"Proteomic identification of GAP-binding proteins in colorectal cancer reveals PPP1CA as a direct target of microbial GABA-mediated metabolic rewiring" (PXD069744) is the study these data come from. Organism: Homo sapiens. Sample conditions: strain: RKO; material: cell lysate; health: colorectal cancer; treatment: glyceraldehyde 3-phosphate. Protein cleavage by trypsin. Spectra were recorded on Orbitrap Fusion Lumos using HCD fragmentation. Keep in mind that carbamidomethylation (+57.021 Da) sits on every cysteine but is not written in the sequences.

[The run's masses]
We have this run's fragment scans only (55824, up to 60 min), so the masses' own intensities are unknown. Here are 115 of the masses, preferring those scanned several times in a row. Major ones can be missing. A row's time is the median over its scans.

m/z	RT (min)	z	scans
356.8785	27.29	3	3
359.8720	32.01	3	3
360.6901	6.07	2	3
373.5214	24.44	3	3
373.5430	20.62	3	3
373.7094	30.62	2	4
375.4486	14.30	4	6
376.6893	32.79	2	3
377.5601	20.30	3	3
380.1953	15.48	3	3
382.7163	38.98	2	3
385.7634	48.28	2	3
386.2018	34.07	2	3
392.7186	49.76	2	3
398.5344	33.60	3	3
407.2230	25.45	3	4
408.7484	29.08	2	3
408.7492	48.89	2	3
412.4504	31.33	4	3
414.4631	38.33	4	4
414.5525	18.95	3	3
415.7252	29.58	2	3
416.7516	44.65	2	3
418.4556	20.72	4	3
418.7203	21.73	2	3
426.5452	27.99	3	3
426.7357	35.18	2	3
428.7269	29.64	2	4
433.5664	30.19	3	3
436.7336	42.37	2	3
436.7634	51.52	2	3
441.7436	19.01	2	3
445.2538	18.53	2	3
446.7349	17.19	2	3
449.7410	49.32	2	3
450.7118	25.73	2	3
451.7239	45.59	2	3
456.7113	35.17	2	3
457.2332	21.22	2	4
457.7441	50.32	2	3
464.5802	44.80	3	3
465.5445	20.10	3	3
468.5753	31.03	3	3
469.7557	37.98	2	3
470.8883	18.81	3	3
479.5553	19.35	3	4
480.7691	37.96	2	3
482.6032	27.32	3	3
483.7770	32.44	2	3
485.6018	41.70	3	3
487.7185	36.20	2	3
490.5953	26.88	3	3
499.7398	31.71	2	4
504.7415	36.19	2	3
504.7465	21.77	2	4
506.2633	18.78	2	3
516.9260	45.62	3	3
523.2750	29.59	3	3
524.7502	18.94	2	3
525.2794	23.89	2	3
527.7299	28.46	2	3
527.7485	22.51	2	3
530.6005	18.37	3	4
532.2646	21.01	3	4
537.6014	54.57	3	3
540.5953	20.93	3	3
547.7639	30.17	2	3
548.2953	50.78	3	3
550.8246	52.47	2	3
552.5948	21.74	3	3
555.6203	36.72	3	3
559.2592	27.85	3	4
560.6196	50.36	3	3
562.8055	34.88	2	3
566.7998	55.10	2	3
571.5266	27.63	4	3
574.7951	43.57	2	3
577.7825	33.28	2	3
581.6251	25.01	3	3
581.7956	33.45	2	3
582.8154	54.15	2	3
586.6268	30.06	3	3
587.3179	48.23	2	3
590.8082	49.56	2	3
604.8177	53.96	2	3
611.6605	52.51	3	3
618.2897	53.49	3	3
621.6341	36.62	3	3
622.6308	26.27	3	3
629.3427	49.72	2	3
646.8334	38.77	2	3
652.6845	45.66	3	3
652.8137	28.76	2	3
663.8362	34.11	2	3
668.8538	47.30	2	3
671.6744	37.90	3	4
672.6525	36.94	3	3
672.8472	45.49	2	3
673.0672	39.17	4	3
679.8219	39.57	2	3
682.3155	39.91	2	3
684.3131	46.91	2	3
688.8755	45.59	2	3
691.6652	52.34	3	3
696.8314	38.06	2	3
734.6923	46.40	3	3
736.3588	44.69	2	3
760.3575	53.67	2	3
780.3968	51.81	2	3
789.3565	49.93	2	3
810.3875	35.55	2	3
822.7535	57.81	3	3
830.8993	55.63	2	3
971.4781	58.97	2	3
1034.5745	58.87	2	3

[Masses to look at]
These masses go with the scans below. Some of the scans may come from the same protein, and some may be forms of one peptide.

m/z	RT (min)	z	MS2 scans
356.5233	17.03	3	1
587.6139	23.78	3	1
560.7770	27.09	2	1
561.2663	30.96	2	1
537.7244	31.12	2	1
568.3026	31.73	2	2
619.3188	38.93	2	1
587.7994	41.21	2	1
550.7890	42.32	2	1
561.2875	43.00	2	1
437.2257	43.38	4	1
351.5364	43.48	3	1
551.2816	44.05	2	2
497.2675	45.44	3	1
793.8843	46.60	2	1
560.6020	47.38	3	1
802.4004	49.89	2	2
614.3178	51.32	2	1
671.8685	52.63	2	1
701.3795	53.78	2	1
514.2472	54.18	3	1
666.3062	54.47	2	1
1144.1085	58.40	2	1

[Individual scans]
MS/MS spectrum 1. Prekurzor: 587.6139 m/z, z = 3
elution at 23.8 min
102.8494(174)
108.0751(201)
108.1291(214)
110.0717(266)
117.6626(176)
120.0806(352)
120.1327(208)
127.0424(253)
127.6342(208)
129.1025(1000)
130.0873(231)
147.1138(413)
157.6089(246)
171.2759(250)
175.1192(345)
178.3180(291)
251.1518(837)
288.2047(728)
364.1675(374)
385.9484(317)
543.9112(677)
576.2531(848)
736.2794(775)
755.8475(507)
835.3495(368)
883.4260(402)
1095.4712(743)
Peptide matches:
1. IHTGEKPYVCPDCGK: firm, 99%
Fragment matches: imm(H) = 110.0717; y1-H2O = 129.1025; y1-NH3 = 130.0873; y1 = 147.1138; b2 = 251.1518; y3 = 364.1675; y5 = 576.2531; y6 = 736.2794; y13++ = 755.8475; y7 = 835.3495; y9 = 1095.4712

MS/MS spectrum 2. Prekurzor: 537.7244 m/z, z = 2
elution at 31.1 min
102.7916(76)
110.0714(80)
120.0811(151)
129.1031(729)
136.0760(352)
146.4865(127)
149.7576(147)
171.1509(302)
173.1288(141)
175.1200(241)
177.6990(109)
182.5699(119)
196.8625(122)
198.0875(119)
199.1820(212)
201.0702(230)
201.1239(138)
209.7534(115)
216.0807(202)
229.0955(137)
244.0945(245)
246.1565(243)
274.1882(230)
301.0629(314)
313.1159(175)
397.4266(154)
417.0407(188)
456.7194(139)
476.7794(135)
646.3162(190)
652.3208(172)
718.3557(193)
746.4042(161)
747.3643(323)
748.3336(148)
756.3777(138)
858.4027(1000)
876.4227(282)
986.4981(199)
Peptide matches: not identified

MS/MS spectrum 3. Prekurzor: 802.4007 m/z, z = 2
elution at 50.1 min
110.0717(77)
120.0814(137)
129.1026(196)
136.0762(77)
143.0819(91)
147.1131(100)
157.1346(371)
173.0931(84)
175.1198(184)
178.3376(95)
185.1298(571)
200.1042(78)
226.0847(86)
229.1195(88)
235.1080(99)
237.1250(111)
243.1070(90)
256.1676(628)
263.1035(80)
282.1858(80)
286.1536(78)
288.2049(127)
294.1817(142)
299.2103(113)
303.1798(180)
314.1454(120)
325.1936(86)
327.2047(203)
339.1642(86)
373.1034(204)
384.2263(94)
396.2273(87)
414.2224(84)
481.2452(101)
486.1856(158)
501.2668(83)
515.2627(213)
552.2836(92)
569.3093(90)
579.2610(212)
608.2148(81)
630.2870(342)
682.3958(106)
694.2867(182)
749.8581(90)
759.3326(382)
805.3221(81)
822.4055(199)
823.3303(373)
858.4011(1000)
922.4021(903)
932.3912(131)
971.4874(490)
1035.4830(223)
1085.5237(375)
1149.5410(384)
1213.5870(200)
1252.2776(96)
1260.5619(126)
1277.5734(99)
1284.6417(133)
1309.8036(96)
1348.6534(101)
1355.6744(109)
Peptide matches:
1. ALAAQNIVEDM(ox)EQR: firm, 99%
Fragment matches: internal AA = 143.0819; a2 = 157.1346; y1 = 175.1198; b2 = 185.1298; internal AQ = 200.1042; internal VE = 229.1195; b3 = 256.1676; y2-NH3 = 286.1536; a4 = 299.2103; y2 = 303.1798; internal AQN = 314.1454; b4 = 327.2047; internal LAAQ = 384.2263; y4-CH4SO = 515.2627; b6-NH3 = 552.2836; b6 = 569.3093; y4 = 579.2610; y10-H2O++ = 630.2870; b7 = 682.3958; y5 = 694.2867; y6-CH4SO = 759.3326; y6-H2O = 805.3221; y6 = 823.3303; y7-CH4SO = 858.4011; y7 = 922.4021; y8-CH4SO = 971.4874; y8 = 1035.4830; y9-CH4SO = 1085.5237; y9 = 1149.5410; y10-CH4SO = 1213.5870; y10-NH3 = 1260.5619

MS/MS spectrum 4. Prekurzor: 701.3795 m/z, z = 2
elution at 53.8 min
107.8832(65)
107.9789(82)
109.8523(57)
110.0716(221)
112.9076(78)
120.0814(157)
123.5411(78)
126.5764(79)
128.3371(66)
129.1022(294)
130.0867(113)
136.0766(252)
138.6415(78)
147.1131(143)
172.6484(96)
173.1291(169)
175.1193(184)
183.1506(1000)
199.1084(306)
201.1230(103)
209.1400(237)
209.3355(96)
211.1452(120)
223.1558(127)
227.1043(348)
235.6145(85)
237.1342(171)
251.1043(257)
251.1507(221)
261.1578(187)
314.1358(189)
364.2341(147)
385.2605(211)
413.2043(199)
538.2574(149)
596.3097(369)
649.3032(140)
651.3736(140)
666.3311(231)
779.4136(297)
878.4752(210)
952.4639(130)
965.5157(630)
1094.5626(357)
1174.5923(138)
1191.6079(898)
Peptide matches:
1. PIPESVIQNYNK: firm, 99%
Fragment matches: y1-H2O = 129.1022; y1-NH3 = 130.0867; imm(Y) = 136.0766; y1 = 147.1131; a2 = 183.1506; internal PE-CO = 199.1084; b2 = 211.1452; internal PE = 227.1043; y2 = 261.1578; internal PES = 314.1358; internal PESV = 413.2043; y4 = 538.2574; y10++ = 596.3097; y5-NH3 = 649.3032; y5 = 666.3311; y6 = 779.4136; y7 = 878.4752; y8 = 965.5157; y9 = 1094.5626; y10-NH3 = 1174.5923; y10 = 1191.6079

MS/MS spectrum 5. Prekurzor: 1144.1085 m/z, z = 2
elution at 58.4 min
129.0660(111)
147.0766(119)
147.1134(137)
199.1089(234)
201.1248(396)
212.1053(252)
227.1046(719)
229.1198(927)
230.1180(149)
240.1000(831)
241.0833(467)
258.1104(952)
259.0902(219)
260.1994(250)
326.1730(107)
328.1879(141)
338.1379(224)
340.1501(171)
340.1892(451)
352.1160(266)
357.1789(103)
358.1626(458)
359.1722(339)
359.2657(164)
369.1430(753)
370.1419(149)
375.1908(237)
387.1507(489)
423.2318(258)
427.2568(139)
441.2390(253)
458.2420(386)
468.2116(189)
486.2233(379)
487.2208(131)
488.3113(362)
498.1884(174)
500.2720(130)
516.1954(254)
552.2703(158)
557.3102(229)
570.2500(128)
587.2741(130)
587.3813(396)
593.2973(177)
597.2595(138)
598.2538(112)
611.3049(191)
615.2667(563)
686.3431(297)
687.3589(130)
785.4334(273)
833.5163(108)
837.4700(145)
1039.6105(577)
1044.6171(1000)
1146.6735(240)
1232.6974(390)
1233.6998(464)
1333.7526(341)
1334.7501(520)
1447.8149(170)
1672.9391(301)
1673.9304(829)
Peptide matches:
1. VEEQEPELTSTPNFVVEVIK: good, 90%
Fragment matches: y1 = 147.1134; a2 = 201.1248; b2 = 229.1198; y2 = 260.1994; internal VVE = 328.1879; b3-H2O = 340.1501; internal PEL = 340.1892; b3 = 358.1626; internal PNF = 359.1722; y3 = 359.2657; internal EEQ-H2O = 369.1430; internal EEQ = 387.1507; internal VVEV = 427.2568; internal PELT = 441.2390; internal PNFV = 458.2420; b4-H2O = 468.2116; b4 = 486.2233; y4 = 488.3113; internal EEQE = 516.1954; internal PNFVV = 557.3102; a5 = 587.2741; y5 = 587.3813; b5-H2O = 597.2595; b5 = 615.2667; y7 = 833.5163; y9 = 1044.6171; y11 = 1232.6974; y11 13C = 1233.6998; y12 = 1333.7526; y12 13C = 1334.7501; y15 = 1672.9391

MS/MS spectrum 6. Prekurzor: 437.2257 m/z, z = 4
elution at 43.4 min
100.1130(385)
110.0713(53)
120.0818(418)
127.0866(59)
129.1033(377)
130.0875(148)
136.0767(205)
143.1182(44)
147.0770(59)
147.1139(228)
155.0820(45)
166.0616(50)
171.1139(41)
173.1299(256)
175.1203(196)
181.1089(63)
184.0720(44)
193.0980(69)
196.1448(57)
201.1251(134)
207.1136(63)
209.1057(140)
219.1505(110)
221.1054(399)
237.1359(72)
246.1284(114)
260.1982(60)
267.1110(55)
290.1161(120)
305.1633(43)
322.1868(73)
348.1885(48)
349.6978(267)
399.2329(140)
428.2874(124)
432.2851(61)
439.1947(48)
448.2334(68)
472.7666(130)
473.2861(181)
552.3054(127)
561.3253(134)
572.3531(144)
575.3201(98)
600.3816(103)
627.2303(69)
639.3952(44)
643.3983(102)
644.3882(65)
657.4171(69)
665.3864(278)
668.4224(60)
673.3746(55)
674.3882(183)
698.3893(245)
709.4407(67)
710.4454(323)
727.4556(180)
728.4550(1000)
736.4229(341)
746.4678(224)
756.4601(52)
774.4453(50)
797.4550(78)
Peptide matches:
1. NDTKEDVFVHQ(deam)TAIK: firm, 99%
Fragment matches: imm(H) = 110.0713; imm(F) = 120.0818; y1-H2O = 129.1033; y1-NH3 = 130.0875; y1 = 147.1139; y2 = 260.1982; y6++ = 349.6978; y7++ = 399.2329; y4 = 432.2851; internal HQ(deam)TA = 439.1947; y8++ = 472.7666; y5 = 561.3253; y6 = 698.3893; y7 = 797.4550

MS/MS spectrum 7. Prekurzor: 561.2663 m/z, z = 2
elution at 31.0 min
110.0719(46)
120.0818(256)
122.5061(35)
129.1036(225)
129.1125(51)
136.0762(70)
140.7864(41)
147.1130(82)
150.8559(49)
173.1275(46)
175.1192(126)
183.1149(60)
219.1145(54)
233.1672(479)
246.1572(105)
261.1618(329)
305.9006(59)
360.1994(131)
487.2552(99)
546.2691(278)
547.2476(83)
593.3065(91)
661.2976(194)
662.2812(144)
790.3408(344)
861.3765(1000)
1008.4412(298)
Peptide matches:
1. IFAQ(deam)DGEGQR: good, 95%
Fragment matches: imm(F) = 120.0818; y1 = 175.1192; internal FA = 219.1145; a2 = 233.1672; b2 = 261.1618; y3 = 360.1994; y5 = 546.2691; y6 = 661.2976; y7 = 790.3408; y8 = 861.3765; y9 = 1008.4412

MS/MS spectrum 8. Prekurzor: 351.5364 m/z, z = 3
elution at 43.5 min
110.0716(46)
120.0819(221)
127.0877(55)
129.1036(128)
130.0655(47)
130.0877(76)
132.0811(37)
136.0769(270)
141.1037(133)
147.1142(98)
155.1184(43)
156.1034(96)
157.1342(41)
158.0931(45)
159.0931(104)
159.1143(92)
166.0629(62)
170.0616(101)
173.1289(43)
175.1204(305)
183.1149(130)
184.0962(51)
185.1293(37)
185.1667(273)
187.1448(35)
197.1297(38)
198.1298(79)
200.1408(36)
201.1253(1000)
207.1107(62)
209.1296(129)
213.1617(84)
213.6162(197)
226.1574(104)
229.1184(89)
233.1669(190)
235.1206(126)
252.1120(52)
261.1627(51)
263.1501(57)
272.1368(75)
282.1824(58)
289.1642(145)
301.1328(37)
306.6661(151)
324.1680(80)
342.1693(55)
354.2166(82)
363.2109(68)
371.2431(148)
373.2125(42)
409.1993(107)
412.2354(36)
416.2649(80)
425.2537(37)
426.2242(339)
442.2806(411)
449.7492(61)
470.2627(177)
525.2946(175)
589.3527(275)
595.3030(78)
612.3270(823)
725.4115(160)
Peptide matches:
1. DLVLSVHNR: firm, 99%
Fragment matches: imm(H) = 110.0716; y1-NH3 = 158.0931; y1 = 175.1204; internal LV-CO = 185.1667; a2 = 201.1253; internal LV = 213.1617; y3++ = 213.6162; b2 = 229.1184; internal HN = 252.1120; y4++ = 263.1501; y2-NH3 = 272.1368; y2 = 289.1642; y5++ = 306.6661; internal SVH = 324.1680; y6++ = 363.2109; y3-NH3 = 409.1993; y3 = 426.2242; y4 = 525.2946; y5-NH3 = 595.3030; y5 = 612.3270; y6 = 725.4115

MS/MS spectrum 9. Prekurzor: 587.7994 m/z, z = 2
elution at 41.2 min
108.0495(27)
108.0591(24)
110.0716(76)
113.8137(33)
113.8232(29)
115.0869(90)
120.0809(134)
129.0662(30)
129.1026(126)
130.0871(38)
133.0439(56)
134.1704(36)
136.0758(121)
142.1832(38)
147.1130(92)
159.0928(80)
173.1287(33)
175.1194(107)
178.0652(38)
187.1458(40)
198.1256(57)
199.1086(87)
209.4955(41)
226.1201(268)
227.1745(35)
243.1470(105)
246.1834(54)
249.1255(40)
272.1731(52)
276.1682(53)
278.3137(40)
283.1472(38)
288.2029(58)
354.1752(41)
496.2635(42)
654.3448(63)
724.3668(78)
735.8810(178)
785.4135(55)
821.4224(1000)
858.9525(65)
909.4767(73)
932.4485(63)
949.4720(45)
Peptide matches:
1. AGPQPGSYEIR: firm, 99%
Fragment matches: b2 = 129.0662; imm(Y) = 136.0758; y1 = 175.1194; a3 = 198.1256; b3 = 226.1201; y2 = 288.2029; b4 = 354.1752; y6 = 724.3668; y7 = 821.4224; y8-NH3 = 932.4485; y8 = 949.4720

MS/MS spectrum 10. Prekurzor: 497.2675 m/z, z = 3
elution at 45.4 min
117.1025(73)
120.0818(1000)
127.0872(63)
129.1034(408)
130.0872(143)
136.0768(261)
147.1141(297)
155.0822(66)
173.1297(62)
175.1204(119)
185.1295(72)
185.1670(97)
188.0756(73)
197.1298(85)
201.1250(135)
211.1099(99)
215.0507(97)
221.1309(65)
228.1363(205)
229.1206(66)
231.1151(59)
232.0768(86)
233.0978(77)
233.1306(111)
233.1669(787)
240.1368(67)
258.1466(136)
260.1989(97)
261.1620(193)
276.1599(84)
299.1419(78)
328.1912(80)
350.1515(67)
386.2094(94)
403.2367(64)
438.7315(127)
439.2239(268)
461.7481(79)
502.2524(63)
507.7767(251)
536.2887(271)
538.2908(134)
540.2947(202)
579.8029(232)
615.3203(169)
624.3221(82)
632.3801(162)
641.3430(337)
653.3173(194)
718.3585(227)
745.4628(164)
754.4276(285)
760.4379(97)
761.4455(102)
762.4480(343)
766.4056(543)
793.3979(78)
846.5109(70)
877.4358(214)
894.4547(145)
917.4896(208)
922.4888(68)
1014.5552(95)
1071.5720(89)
Peptide matches:
1. FLASGPYLTHQQK: firm, 99%
Fragment matches: imm(F) = 120.0818; internal GP-CO = 127.0872; y1-H2O = 129.1034; y1-NH3 = 130.0872; imm(Y) = 136.0768; y1 = 147.1141; internal GP = 155.0822; internal LA = 185.1295; a2 = 233.1669; y2-NH3 = 258.1466; b2 = 261.1620; y3-NH3 = 386.2094; y3 = 403.2367; y8++ = 507.7767; y9++ = 536.2887; y4 = 540.2947; y10++ = 579.8029; y11++ = 615.3203; y5-NH3 = 624.3221; y5 = 641.3430; b7-H2O = 718.3585; y6 = 754.4276; y7 = 917.4896; y8 = 1014.5552; y9 = 1071.5720

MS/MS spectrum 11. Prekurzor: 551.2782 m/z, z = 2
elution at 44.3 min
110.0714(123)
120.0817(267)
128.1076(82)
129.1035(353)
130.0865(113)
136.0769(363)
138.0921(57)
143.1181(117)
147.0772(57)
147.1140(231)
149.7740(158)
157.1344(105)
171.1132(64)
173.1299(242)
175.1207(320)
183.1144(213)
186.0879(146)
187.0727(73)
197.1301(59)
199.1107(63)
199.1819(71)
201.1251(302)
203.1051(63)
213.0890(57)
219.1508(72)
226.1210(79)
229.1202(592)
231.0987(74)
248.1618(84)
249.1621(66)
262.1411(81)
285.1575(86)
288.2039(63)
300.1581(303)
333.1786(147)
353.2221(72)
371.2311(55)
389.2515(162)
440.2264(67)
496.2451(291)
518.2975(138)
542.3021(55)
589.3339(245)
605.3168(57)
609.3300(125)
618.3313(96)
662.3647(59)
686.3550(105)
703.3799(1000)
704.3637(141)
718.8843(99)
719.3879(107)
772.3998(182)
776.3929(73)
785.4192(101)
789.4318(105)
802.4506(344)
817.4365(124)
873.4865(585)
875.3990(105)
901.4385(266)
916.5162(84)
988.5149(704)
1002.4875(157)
Peptide matches:
1. VTEYLYAN(deam)K: firm, 99%
Fragment matches: y1-H2O = 129.1035; y1-NH3 = 130.0865; imm(Y) = 136.0769; y1 = 147.1140; a2 = 173.1299; b2-H2O = 183.1144; b2 = 201.1251; y2 = 262.1411; y3 = 333.1786; y4 = 496.2451; y5 = 609.3300; y6 = 772.3998; y7 = 901.4385; y8 = 1002.4875

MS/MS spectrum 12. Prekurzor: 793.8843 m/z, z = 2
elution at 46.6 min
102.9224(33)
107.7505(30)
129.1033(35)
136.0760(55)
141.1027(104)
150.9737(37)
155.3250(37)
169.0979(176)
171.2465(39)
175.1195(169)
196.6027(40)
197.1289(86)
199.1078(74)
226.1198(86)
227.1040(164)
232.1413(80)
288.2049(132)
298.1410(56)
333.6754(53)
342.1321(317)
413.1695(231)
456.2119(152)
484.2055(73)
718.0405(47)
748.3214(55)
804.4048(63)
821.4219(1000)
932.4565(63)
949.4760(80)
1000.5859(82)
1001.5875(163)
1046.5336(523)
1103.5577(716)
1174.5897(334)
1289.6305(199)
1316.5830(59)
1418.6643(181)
Compared with scan 9, the neutral mass is about 412.17 Da heavier. Recurring here: scan 9's y1, y2, y7 and y8.
Peptide matches:
1. APEDAGPQPGSYEIR: firm, 99%
Fragment matches: imm(Y) = 136.0760; a2 = 141.1027; b2 = 169.0979; y1 = 175.1195; internal PE-CO = 199.1078; internal PQ = 226.1198; internal PE = 227.1040; y2 = 288.2049; b3 = 298.1410; internal PED = 342.1321; b4 = 413.1695; a5 = 456.2119; b5 = 484.2055; b8-H2O = 748.3214; y7-NH3 = 804.4048; y7 = 821.4219; y8-NH3 = 932.4565; y8 = 949.4760; y9 = 1046.5336; y10 = 1103.5577; y11 = 1174.5897; y12 = 1289.6305; y13 = 1418.6643

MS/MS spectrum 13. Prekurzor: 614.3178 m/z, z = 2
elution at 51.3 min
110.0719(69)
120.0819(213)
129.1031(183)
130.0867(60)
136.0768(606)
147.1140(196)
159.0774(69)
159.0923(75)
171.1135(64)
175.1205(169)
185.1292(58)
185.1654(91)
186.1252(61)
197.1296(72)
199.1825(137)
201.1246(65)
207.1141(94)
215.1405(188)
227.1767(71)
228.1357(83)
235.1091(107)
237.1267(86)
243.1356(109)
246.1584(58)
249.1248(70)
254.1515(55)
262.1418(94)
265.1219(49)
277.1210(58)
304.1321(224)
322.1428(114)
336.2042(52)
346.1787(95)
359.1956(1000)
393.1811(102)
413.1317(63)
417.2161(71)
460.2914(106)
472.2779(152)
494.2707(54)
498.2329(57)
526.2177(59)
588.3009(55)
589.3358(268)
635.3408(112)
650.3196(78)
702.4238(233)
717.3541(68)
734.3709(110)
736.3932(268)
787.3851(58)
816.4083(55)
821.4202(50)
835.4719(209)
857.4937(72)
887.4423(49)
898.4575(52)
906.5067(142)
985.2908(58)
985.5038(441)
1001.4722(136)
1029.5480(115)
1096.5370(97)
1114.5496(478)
Peptide matches:
1. GTYAVTYIPDK: firm, 99%
Fragment matches: y1-H2O = 129.1031; y1-NH3 = 130.0867; imm(Y) = 136.0768; y1 = 147.1140; b2 = 159.0774; y2 = 262.1418; b3-H2O = 304.1321; b3 = 322.1428; y3 = 359.1956; b4 = 393.1811; y4 = 472.2779; y5 = 635.3408; y6 = 736.3932; y7 = 835.4719; y8 = 906.5067

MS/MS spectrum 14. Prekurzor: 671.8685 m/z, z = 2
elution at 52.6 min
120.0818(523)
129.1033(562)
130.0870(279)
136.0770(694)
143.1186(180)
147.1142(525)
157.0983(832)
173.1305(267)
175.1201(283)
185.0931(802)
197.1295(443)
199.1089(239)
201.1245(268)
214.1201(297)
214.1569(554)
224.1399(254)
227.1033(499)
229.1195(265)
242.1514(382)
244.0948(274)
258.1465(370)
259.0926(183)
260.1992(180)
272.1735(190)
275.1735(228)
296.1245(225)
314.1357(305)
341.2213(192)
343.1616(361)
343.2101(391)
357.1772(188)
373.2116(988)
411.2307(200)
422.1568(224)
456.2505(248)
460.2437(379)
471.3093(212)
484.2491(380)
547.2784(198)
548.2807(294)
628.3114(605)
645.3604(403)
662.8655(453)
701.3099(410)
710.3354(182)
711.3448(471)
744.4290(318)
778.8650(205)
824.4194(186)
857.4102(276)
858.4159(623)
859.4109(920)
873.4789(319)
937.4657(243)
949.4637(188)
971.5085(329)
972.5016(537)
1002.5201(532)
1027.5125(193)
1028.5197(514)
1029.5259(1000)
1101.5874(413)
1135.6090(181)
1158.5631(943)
Peptide matches:
1. QLVEQ(deam)VEQIQK: firm, 99%
Fragment matches: y1-H2O = 129.1033; y1-NH3 = 130.0870; y1 = 147.1142; a2 = 214.1569; b2-H2O = 224.1399; b2 = 242.1514; y2-NH3 = 258.1465; y2 = 275.1735; b3 = 341.2213; internal VEQ = 357.1772; y5 = 645.3604; precursor-H2O++ = 662.8655; y6 = 744.4290; y7 = 873.4789; b8-H2O = 937.4657; y8 = 1002.5201; y9 = 1101.5874

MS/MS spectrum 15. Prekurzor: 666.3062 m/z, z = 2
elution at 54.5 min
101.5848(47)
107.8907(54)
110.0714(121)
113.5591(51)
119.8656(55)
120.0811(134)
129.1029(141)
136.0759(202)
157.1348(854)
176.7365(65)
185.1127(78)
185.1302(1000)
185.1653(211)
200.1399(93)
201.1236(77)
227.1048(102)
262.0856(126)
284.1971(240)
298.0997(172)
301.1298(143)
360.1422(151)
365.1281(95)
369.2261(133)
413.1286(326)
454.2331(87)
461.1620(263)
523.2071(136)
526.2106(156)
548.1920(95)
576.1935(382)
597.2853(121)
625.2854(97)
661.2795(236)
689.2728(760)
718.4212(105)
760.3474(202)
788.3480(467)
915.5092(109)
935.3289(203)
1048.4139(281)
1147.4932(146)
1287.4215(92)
Peptide matches:
1. ALVLDCHYPED: firm, 99%
Fragment matches: imm(H) = 110.0714; imm(Y) = 136.0759; a2 = 157.1348; b2 = 185.1302; b3 = 284.1971; y3 = 360.1422; internal DCH = 413.1286; internal CHY = 461.1620; y4 = 523.2071; internal LDCH = 526.2106; internal DCHY = 576.1935; y7 = 935.3289; y8 = 1048.4139; y9 = 1147.4932

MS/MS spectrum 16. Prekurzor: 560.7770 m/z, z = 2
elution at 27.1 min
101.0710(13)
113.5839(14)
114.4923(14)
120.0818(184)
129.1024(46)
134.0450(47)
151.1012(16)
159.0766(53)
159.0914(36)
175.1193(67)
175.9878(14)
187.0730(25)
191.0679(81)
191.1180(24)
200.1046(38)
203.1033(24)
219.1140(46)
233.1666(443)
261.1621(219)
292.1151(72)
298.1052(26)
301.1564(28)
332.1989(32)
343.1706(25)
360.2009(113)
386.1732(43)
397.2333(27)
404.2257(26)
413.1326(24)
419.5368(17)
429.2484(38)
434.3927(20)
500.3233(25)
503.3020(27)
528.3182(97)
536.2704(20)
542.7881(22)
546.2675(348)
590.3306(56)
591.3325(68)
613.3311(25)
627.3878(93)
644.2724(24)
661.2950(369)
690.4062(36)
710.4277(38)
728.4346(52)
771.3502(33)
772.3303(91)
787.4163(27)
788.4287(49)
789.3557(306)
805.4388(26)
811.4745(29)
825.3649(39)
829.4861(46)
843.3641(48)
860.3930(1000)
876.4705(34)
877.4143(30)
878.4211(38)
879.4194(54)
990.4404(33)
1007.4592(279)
Compared with scan 7, this peptide measures about 0.98 Da lighter. Recurring here: scan 7's b2, y1, y3, y5 and y6. Moved by the same mass: scan 7's y7 to 789.3557, y8 to 860.3930, y9 to 1007.4592.
Peptide matches:
1. IFAQDGEGQR: firm, 99%
Fragment matches: imm(Q) = 101.0710; imm(F) = 120.0818; internal GE-CO = 159.0766; y1 = 175.1193; internal GE = 187.0730; internal FA-CO = 191.1180; internal AQ = 200.1046; internal FA = 219.1140; a2 = 233.1666; b2 = 261.1621; b3 = 332.1989; y3 = 360.2009; y7-H2O++ = 386.1732; y5 = 546.2675; y6-NH3 = 644.2724; y6 = 661.2950; y7-H2O = 771.3502; y7-NH3 = 772.3303; y7 = 789.3557; y8-NH3 = 843.3641; y8 = 860.3930; y9-NH3 = 990.4404; y9 = 1007.4592

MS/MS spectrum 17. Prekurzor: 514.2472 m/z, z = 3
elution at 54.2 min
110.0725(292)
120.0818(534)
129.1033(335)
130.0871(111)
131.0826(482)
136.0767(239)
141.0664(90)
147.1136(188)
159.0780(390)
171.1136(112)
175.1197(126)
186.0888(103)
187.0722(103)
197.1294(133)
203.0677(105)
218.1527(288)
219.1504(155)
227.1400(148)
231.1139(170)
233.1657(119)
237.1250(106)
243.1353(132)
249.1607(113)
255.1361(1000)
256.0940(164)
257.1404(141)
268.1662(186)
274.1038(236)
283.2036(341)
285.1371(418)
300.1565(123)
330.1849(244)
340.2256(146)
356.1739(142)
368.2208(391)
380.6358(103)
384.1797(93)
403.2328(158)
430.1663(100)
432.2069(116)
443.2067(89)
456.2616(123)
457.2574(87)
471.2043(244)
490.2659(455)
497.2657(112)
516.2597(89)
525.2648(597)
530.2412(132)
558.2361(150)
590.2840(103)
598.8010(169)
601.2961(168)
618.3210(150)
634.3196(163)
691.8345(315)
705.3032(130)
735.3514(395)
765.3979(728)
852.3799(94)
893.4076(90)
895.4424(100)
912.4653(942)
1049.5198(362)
Peptide matches:
1. ASDAFHFFQSGQAK: firm, 99%
Fragment matches: imm(H) = 110.0725; imm(F) = 120.0818; y1-H2O = 129.1033; y1-NH3 = 130.0871; a2 = 131.0826; b2-H2O = 141.0664; y1 = 147.1136; b2 = 159.0780; internal GQ = 186.0888; internal DA = 187.0722; internal SD = 203.0677; y2 = 218.1527; y5-NH3++ = 237.1250; b3-H2O = 256.0940; internal FH-CO = 257.1404; b3 = 274.1038; internal FH = 285.1371; internal AFH = 356.1739; y4 = 403.2328; internal FHF = 432.2069; internal DAFH = 471.2043; y5 = 490.2659; y9-H2O++ = 516.2597; y9++ = 525.2648; y10-NH3++ = 590.2840; y10++ = 598.8010; y6-NH3 = 601.2961; y6 = 618.3210; y11++ = 634.3196; y12++ = 691.8345; y13++ = 735.3514; y7 = 765.3979; y8-NH3 = 895.4424; y8 = 912.4653; y9 = 1049.5198

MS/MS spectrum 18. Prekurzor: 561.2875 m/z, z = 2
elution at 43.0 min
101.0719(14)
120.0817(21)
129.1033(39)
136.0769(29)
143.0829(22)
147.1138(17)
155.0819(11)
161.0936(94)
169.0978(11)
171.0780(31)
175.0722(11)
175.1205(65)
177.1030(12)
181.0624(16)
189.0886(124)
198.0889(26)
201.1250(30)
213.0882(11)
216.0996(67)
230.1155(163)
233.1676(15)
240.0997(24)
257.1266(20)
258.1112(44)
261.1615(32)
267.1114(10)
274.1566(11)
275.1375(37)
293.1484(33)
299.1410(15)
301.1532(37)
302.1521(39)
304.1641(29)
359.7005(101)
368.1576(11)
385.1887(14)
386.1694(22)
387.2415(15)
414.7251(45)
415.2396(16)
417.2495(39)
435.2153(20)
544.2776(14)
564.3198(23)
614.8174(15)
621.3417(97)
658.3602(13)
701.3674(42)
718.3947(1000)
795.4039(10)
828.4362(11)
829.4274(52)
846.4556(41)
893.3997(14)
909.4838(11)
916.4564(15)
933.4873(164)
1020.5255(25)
Peptide matches:
1. TSSQPGFLER: firm, 99%
Fragment matches: imm(Q) = 101.0719; imm(F) = 120.0817; internal PG = 155.0819; a2 = 161.0936; b2-H2O = 171.0780; internal SS = 175.0722; y1 = 175.1205; b2 = 189.0886; internal SQ-H2O = 198.0889; internal SQ = 216.0996; internal FL-CO = 233.1676; b3-H2O = 258.1112; internal FL = 261.1615; internal PGF = 302.1521; y2 = 304.1641; y6++ = 359.7005; b4-H2O = 386.1694; y7-H2O++ = 414.7251; internal PGFL = 415.2396; y3 = 417.2495; internal PGFLE = 544.2776; y4 = 564.3198; y5 = 621.3417; y6-NH3 = 701.3674; y6 = 718.3947; y7-H2O = 828.4362; y7-NH3 = 829.4274; y7 = 846.4556; y8-NH3 = 916.4564; y8 = 933.4873; y9 = 1020.5255

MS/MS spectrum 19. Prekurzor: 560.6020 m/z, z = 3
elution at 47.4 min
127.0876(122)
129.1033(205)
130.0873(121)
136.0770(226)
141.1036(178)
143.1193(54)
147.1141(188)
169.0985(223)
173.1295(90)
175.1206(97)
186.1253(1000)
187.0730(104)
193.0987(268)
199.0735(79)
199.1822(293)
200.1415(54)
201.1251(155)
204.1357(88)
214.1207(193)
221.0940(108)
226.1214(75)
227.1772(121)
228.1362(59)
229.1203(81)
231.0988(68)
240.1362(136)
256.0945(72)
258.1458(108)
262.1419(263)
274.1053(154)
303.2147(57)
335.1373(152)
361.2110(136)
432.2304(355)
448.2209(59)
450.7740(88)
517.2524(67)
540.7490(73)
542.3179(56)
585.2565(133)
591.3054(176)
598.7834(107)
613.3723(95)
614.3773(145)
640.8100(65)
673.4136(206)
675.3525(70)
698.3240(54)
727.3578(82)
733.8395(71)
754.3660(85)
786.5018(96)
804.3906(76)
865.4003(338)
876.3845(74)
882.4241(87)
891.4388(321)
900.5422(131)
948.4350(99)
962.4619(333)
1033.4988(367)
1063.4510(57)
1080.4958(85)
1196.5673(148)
Peptide matches: unknown

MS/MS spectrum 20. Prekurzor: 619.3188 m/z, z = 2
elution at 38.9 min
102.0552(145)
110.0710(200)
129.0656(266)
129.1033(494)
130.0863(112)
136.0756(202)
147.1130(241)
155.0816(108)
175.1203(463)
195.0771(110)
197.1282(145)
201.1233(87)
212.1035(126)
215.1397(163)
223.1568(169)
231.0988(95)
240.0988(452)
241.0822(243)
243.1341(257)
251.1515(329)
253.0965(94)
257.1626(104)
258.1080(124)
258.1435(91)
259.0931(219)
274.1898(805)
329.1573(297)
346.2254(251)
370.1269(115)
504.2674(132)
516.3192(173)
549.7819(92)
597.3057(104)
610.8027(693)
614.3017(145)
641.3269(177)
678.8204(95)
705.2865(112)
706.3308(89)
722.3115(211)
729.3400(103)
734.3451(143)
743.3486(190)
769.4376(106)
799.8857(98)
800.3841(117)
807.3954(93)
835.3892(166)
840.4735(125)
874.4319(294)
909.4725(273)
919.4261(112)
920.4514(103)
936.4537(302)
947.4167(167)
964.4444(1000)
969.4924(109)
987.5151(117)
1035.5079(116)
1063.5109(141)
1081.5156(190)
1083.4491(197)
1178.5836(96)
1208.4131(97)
Peptide matches:
1. RGDTYELQ(deam)VR: firm, 99%
Fragment matches: imm(E) = 102.0552; imm(Y) = 136.0756; y1 = 175.1203; y2-NH3 = 257.1626; y2 = 274.1898; b3 = 329.1573; y4 = 516.3192; precursor-NH3++ = 610.8027; b6-NH3 = 705.2865; b6 = 722.3115; b7 = 835.3892; y7 = 909.4725; b8-NH3 = 947.4167; b8 = 964.4444; b9 = 1063.5109; y9 = 1081.5156

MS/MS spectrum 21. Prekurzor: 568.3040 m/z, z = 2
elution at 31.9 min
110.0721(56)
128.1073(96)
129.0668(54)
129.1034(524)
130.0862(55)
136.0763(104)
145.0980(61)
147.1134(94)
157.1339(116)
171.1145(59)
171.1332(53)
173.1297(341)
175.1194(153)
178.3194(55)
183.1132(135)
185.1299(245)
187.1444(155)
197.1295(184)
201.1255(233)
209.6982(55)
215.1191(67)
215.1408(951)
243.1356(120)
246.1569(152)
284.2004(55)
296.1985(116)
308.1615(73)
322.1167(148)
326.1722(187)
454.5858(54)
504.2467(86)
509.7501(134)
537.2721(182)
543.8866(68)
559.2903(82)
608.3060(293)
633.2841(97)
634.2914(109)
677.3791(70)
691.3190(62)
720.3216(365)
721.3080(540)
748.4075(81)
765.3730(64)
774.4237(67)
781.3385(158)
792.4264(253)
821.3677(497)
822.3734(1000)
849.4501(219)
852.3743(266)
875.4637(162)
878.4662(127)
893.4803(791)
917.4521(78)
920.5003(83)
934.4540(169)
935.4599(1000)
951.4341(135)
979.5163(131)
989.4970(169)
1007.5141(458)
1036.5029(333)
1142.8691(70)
Peptide matches: not identified

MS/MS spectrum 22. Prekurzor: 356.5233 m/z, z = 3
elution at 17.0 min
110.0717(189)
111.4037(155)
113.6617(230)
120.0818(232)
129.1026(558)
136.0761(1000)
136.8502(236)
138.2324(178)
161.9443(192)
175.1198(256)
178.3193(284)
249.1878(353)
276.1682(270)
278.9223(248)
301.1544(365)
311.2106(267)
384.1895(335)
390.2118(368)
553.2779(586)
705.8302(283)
Peptide matches:
1. KGDTIYNTR: firm, 99%
Fragment matches: imm(Y) = 136.0761; y1 = 175.1198; y2 = 276.1682; b3 = 301.1544; b4-H2O = 384.1895; y3 = 390.2118; y4 = 553.2779

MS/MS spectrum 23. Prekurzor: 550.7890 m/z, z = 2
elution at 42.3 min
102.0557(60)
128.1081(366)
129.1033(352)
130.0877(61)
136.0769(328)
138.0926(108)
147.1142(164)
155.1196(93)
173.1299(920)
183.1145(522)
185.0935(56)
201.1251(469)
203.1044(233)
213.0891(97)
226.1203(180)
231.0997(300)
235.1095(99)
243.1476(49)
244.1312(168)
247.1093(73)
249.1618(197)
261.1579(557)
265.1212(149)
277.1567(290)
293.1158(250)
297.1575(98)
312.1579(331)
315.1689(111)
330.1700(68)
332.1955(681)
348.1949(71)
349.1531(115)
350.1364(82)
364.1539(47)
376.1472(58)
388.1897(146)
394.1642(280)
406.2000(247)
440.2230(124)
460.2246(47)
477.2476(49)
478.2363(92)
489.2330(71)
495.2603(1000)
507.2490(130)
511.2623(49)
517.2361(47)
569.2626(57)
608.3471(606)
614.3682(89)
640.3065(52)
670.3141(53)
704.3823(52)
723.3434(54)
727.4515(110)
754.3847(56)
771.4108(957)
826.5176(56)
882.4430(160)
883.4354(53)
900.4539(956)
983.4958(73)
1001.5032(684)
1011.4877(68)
Compared with scan 11, this peptide measures about 0.98 Da lighter. Shared peaks include that scan's b2 and y1. Shifted by that mass: scan 11's y2 to 261.1579, y3 to 332.1955, y4 to 495.2603, y5 to 608.3471, y6 to 771.4108.
Peptide matches:
1. VTEYLYANK: firm, 99%
Fragment matches: imm(E) = 102.0557; y1-H2O = 129.1033; y1-NH3 = 130.0877; imm(Y) = 136.0769; y1 = 147.1142; a2 = 173.1299; b2-H2O = 183.1145; b2 = 201.1251; internal TE-CO = 203.1044; internal TE-H2O = 213.0891; internal TE = 231.0997; internal YA = 235.1095; y2-H2O = 243.1476; y2-NH3 = 244.1312; internal YL-CO = 249.1618; y2 = 261.1579; internal EY-CO = 265.1212; internal YL = 277.1567; internal EY = 293.1158; b3-H2O = 312.1579; y3-NH3 = 315.1689; b3 = 330.1700; y3 = 332.1955; internal LYA = 348.1949; internal YAN = 349.1531; internal EYL-H2O = 388.1897; internal TEY = 394.1642; internal EYL = 406.2000; internal YLY = 440.2230; y4-H2O = 477.2476; y4-NH3 = 478.2363; y4 = 495.2603; internal TEYL = 507.2490; internal YLYA = 511.2623; internal EYLY = 569.2626; y5 = 608.3471; y6-NH3 = 754.3847; y6 = 771.4108; y7-H2O = 882.4430; y7-NH3 = 883.4354; y7 = 900.4539; y8-H2O = 983.4958; y8 = 1001.5032

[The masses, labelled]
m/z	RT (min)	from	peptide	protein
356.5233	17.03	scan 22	KGDTIYNTR	GFM1
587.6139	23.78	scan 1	IHTGEKPYVCPDCGK	REPIN1
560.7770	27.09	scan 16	IFAQDGEGQR	FLNB
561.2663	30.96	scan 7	IFAQ(deam)DGEGQR	FLNB
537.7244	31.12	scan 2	unlabelled	-
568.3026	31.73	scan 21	unlabelled	-
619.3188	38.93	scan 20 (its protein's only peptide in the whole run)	RGDTYELQ(deam)VR	MAGT1 (rests on one peptide)
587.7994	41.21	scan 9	AGPQPGSYEIR	HEBP2
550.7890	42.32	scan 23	VTEYLYANK	ME2
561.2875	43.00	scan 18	TSSQPGFLER	TMEM43
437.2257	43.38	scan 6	NDTKEDVFVHQ(deam)TAIK	YBX1 (or a close relative)
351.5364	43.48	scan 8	DLVLSVHNR	SART3
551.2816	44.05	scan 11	VTEYLYAN(deam)K	ME2
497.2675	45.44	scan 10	FLASGPYLTHQQK	NDUFB9
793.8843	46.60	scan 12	APEDAGPQPGSYEIR	HEBP2
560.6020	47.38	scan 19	unlabelled	-
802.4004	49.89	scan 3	ALAAQNIVEDM(ox)EQR	UAP1
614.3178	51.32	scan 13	GTYAVTYIPDK	FLNB
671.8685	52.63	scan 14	QLVEQ(deam)VEQIQK	TMED9
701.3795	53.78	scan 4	PIPESVIQNYNK	SART3
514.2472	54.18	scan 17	ASDAFHFFQSGQAK	CLUH
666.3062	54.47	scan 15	ALVLDCHYPED	C1QBP
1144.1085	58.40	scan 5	VEEQEPELTSTPNFVVEVIK	C1QBP

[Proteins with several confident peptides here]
- Scans 4 and 8: 2 peptides of Spliceosome associated factor 3, U4/U6 recycling protein (SART3, Q15020). These scans cover residues 276-287 and 362-370 of its 963 residues.
- Scans 5 and 15: 2 peptides of Complement component 1 Q subcomponent-binding protein, mitochondrial (C1QBP, Q07021). These scans cover residues 155-174 and 181-191 of its 282 residues.
- Scans 7, 13 and 16: 2 peptides of Filamin-B (FLNB, O75369). These scans cover residues 682-691 and 1574-1584 of its 2602 residues.
- Scans 9 and 12: 2 peptides of Heme-binding protein 2 (HEBP2, Q9Y5Z4). These scans cover residues 27-41 of its 205 residues.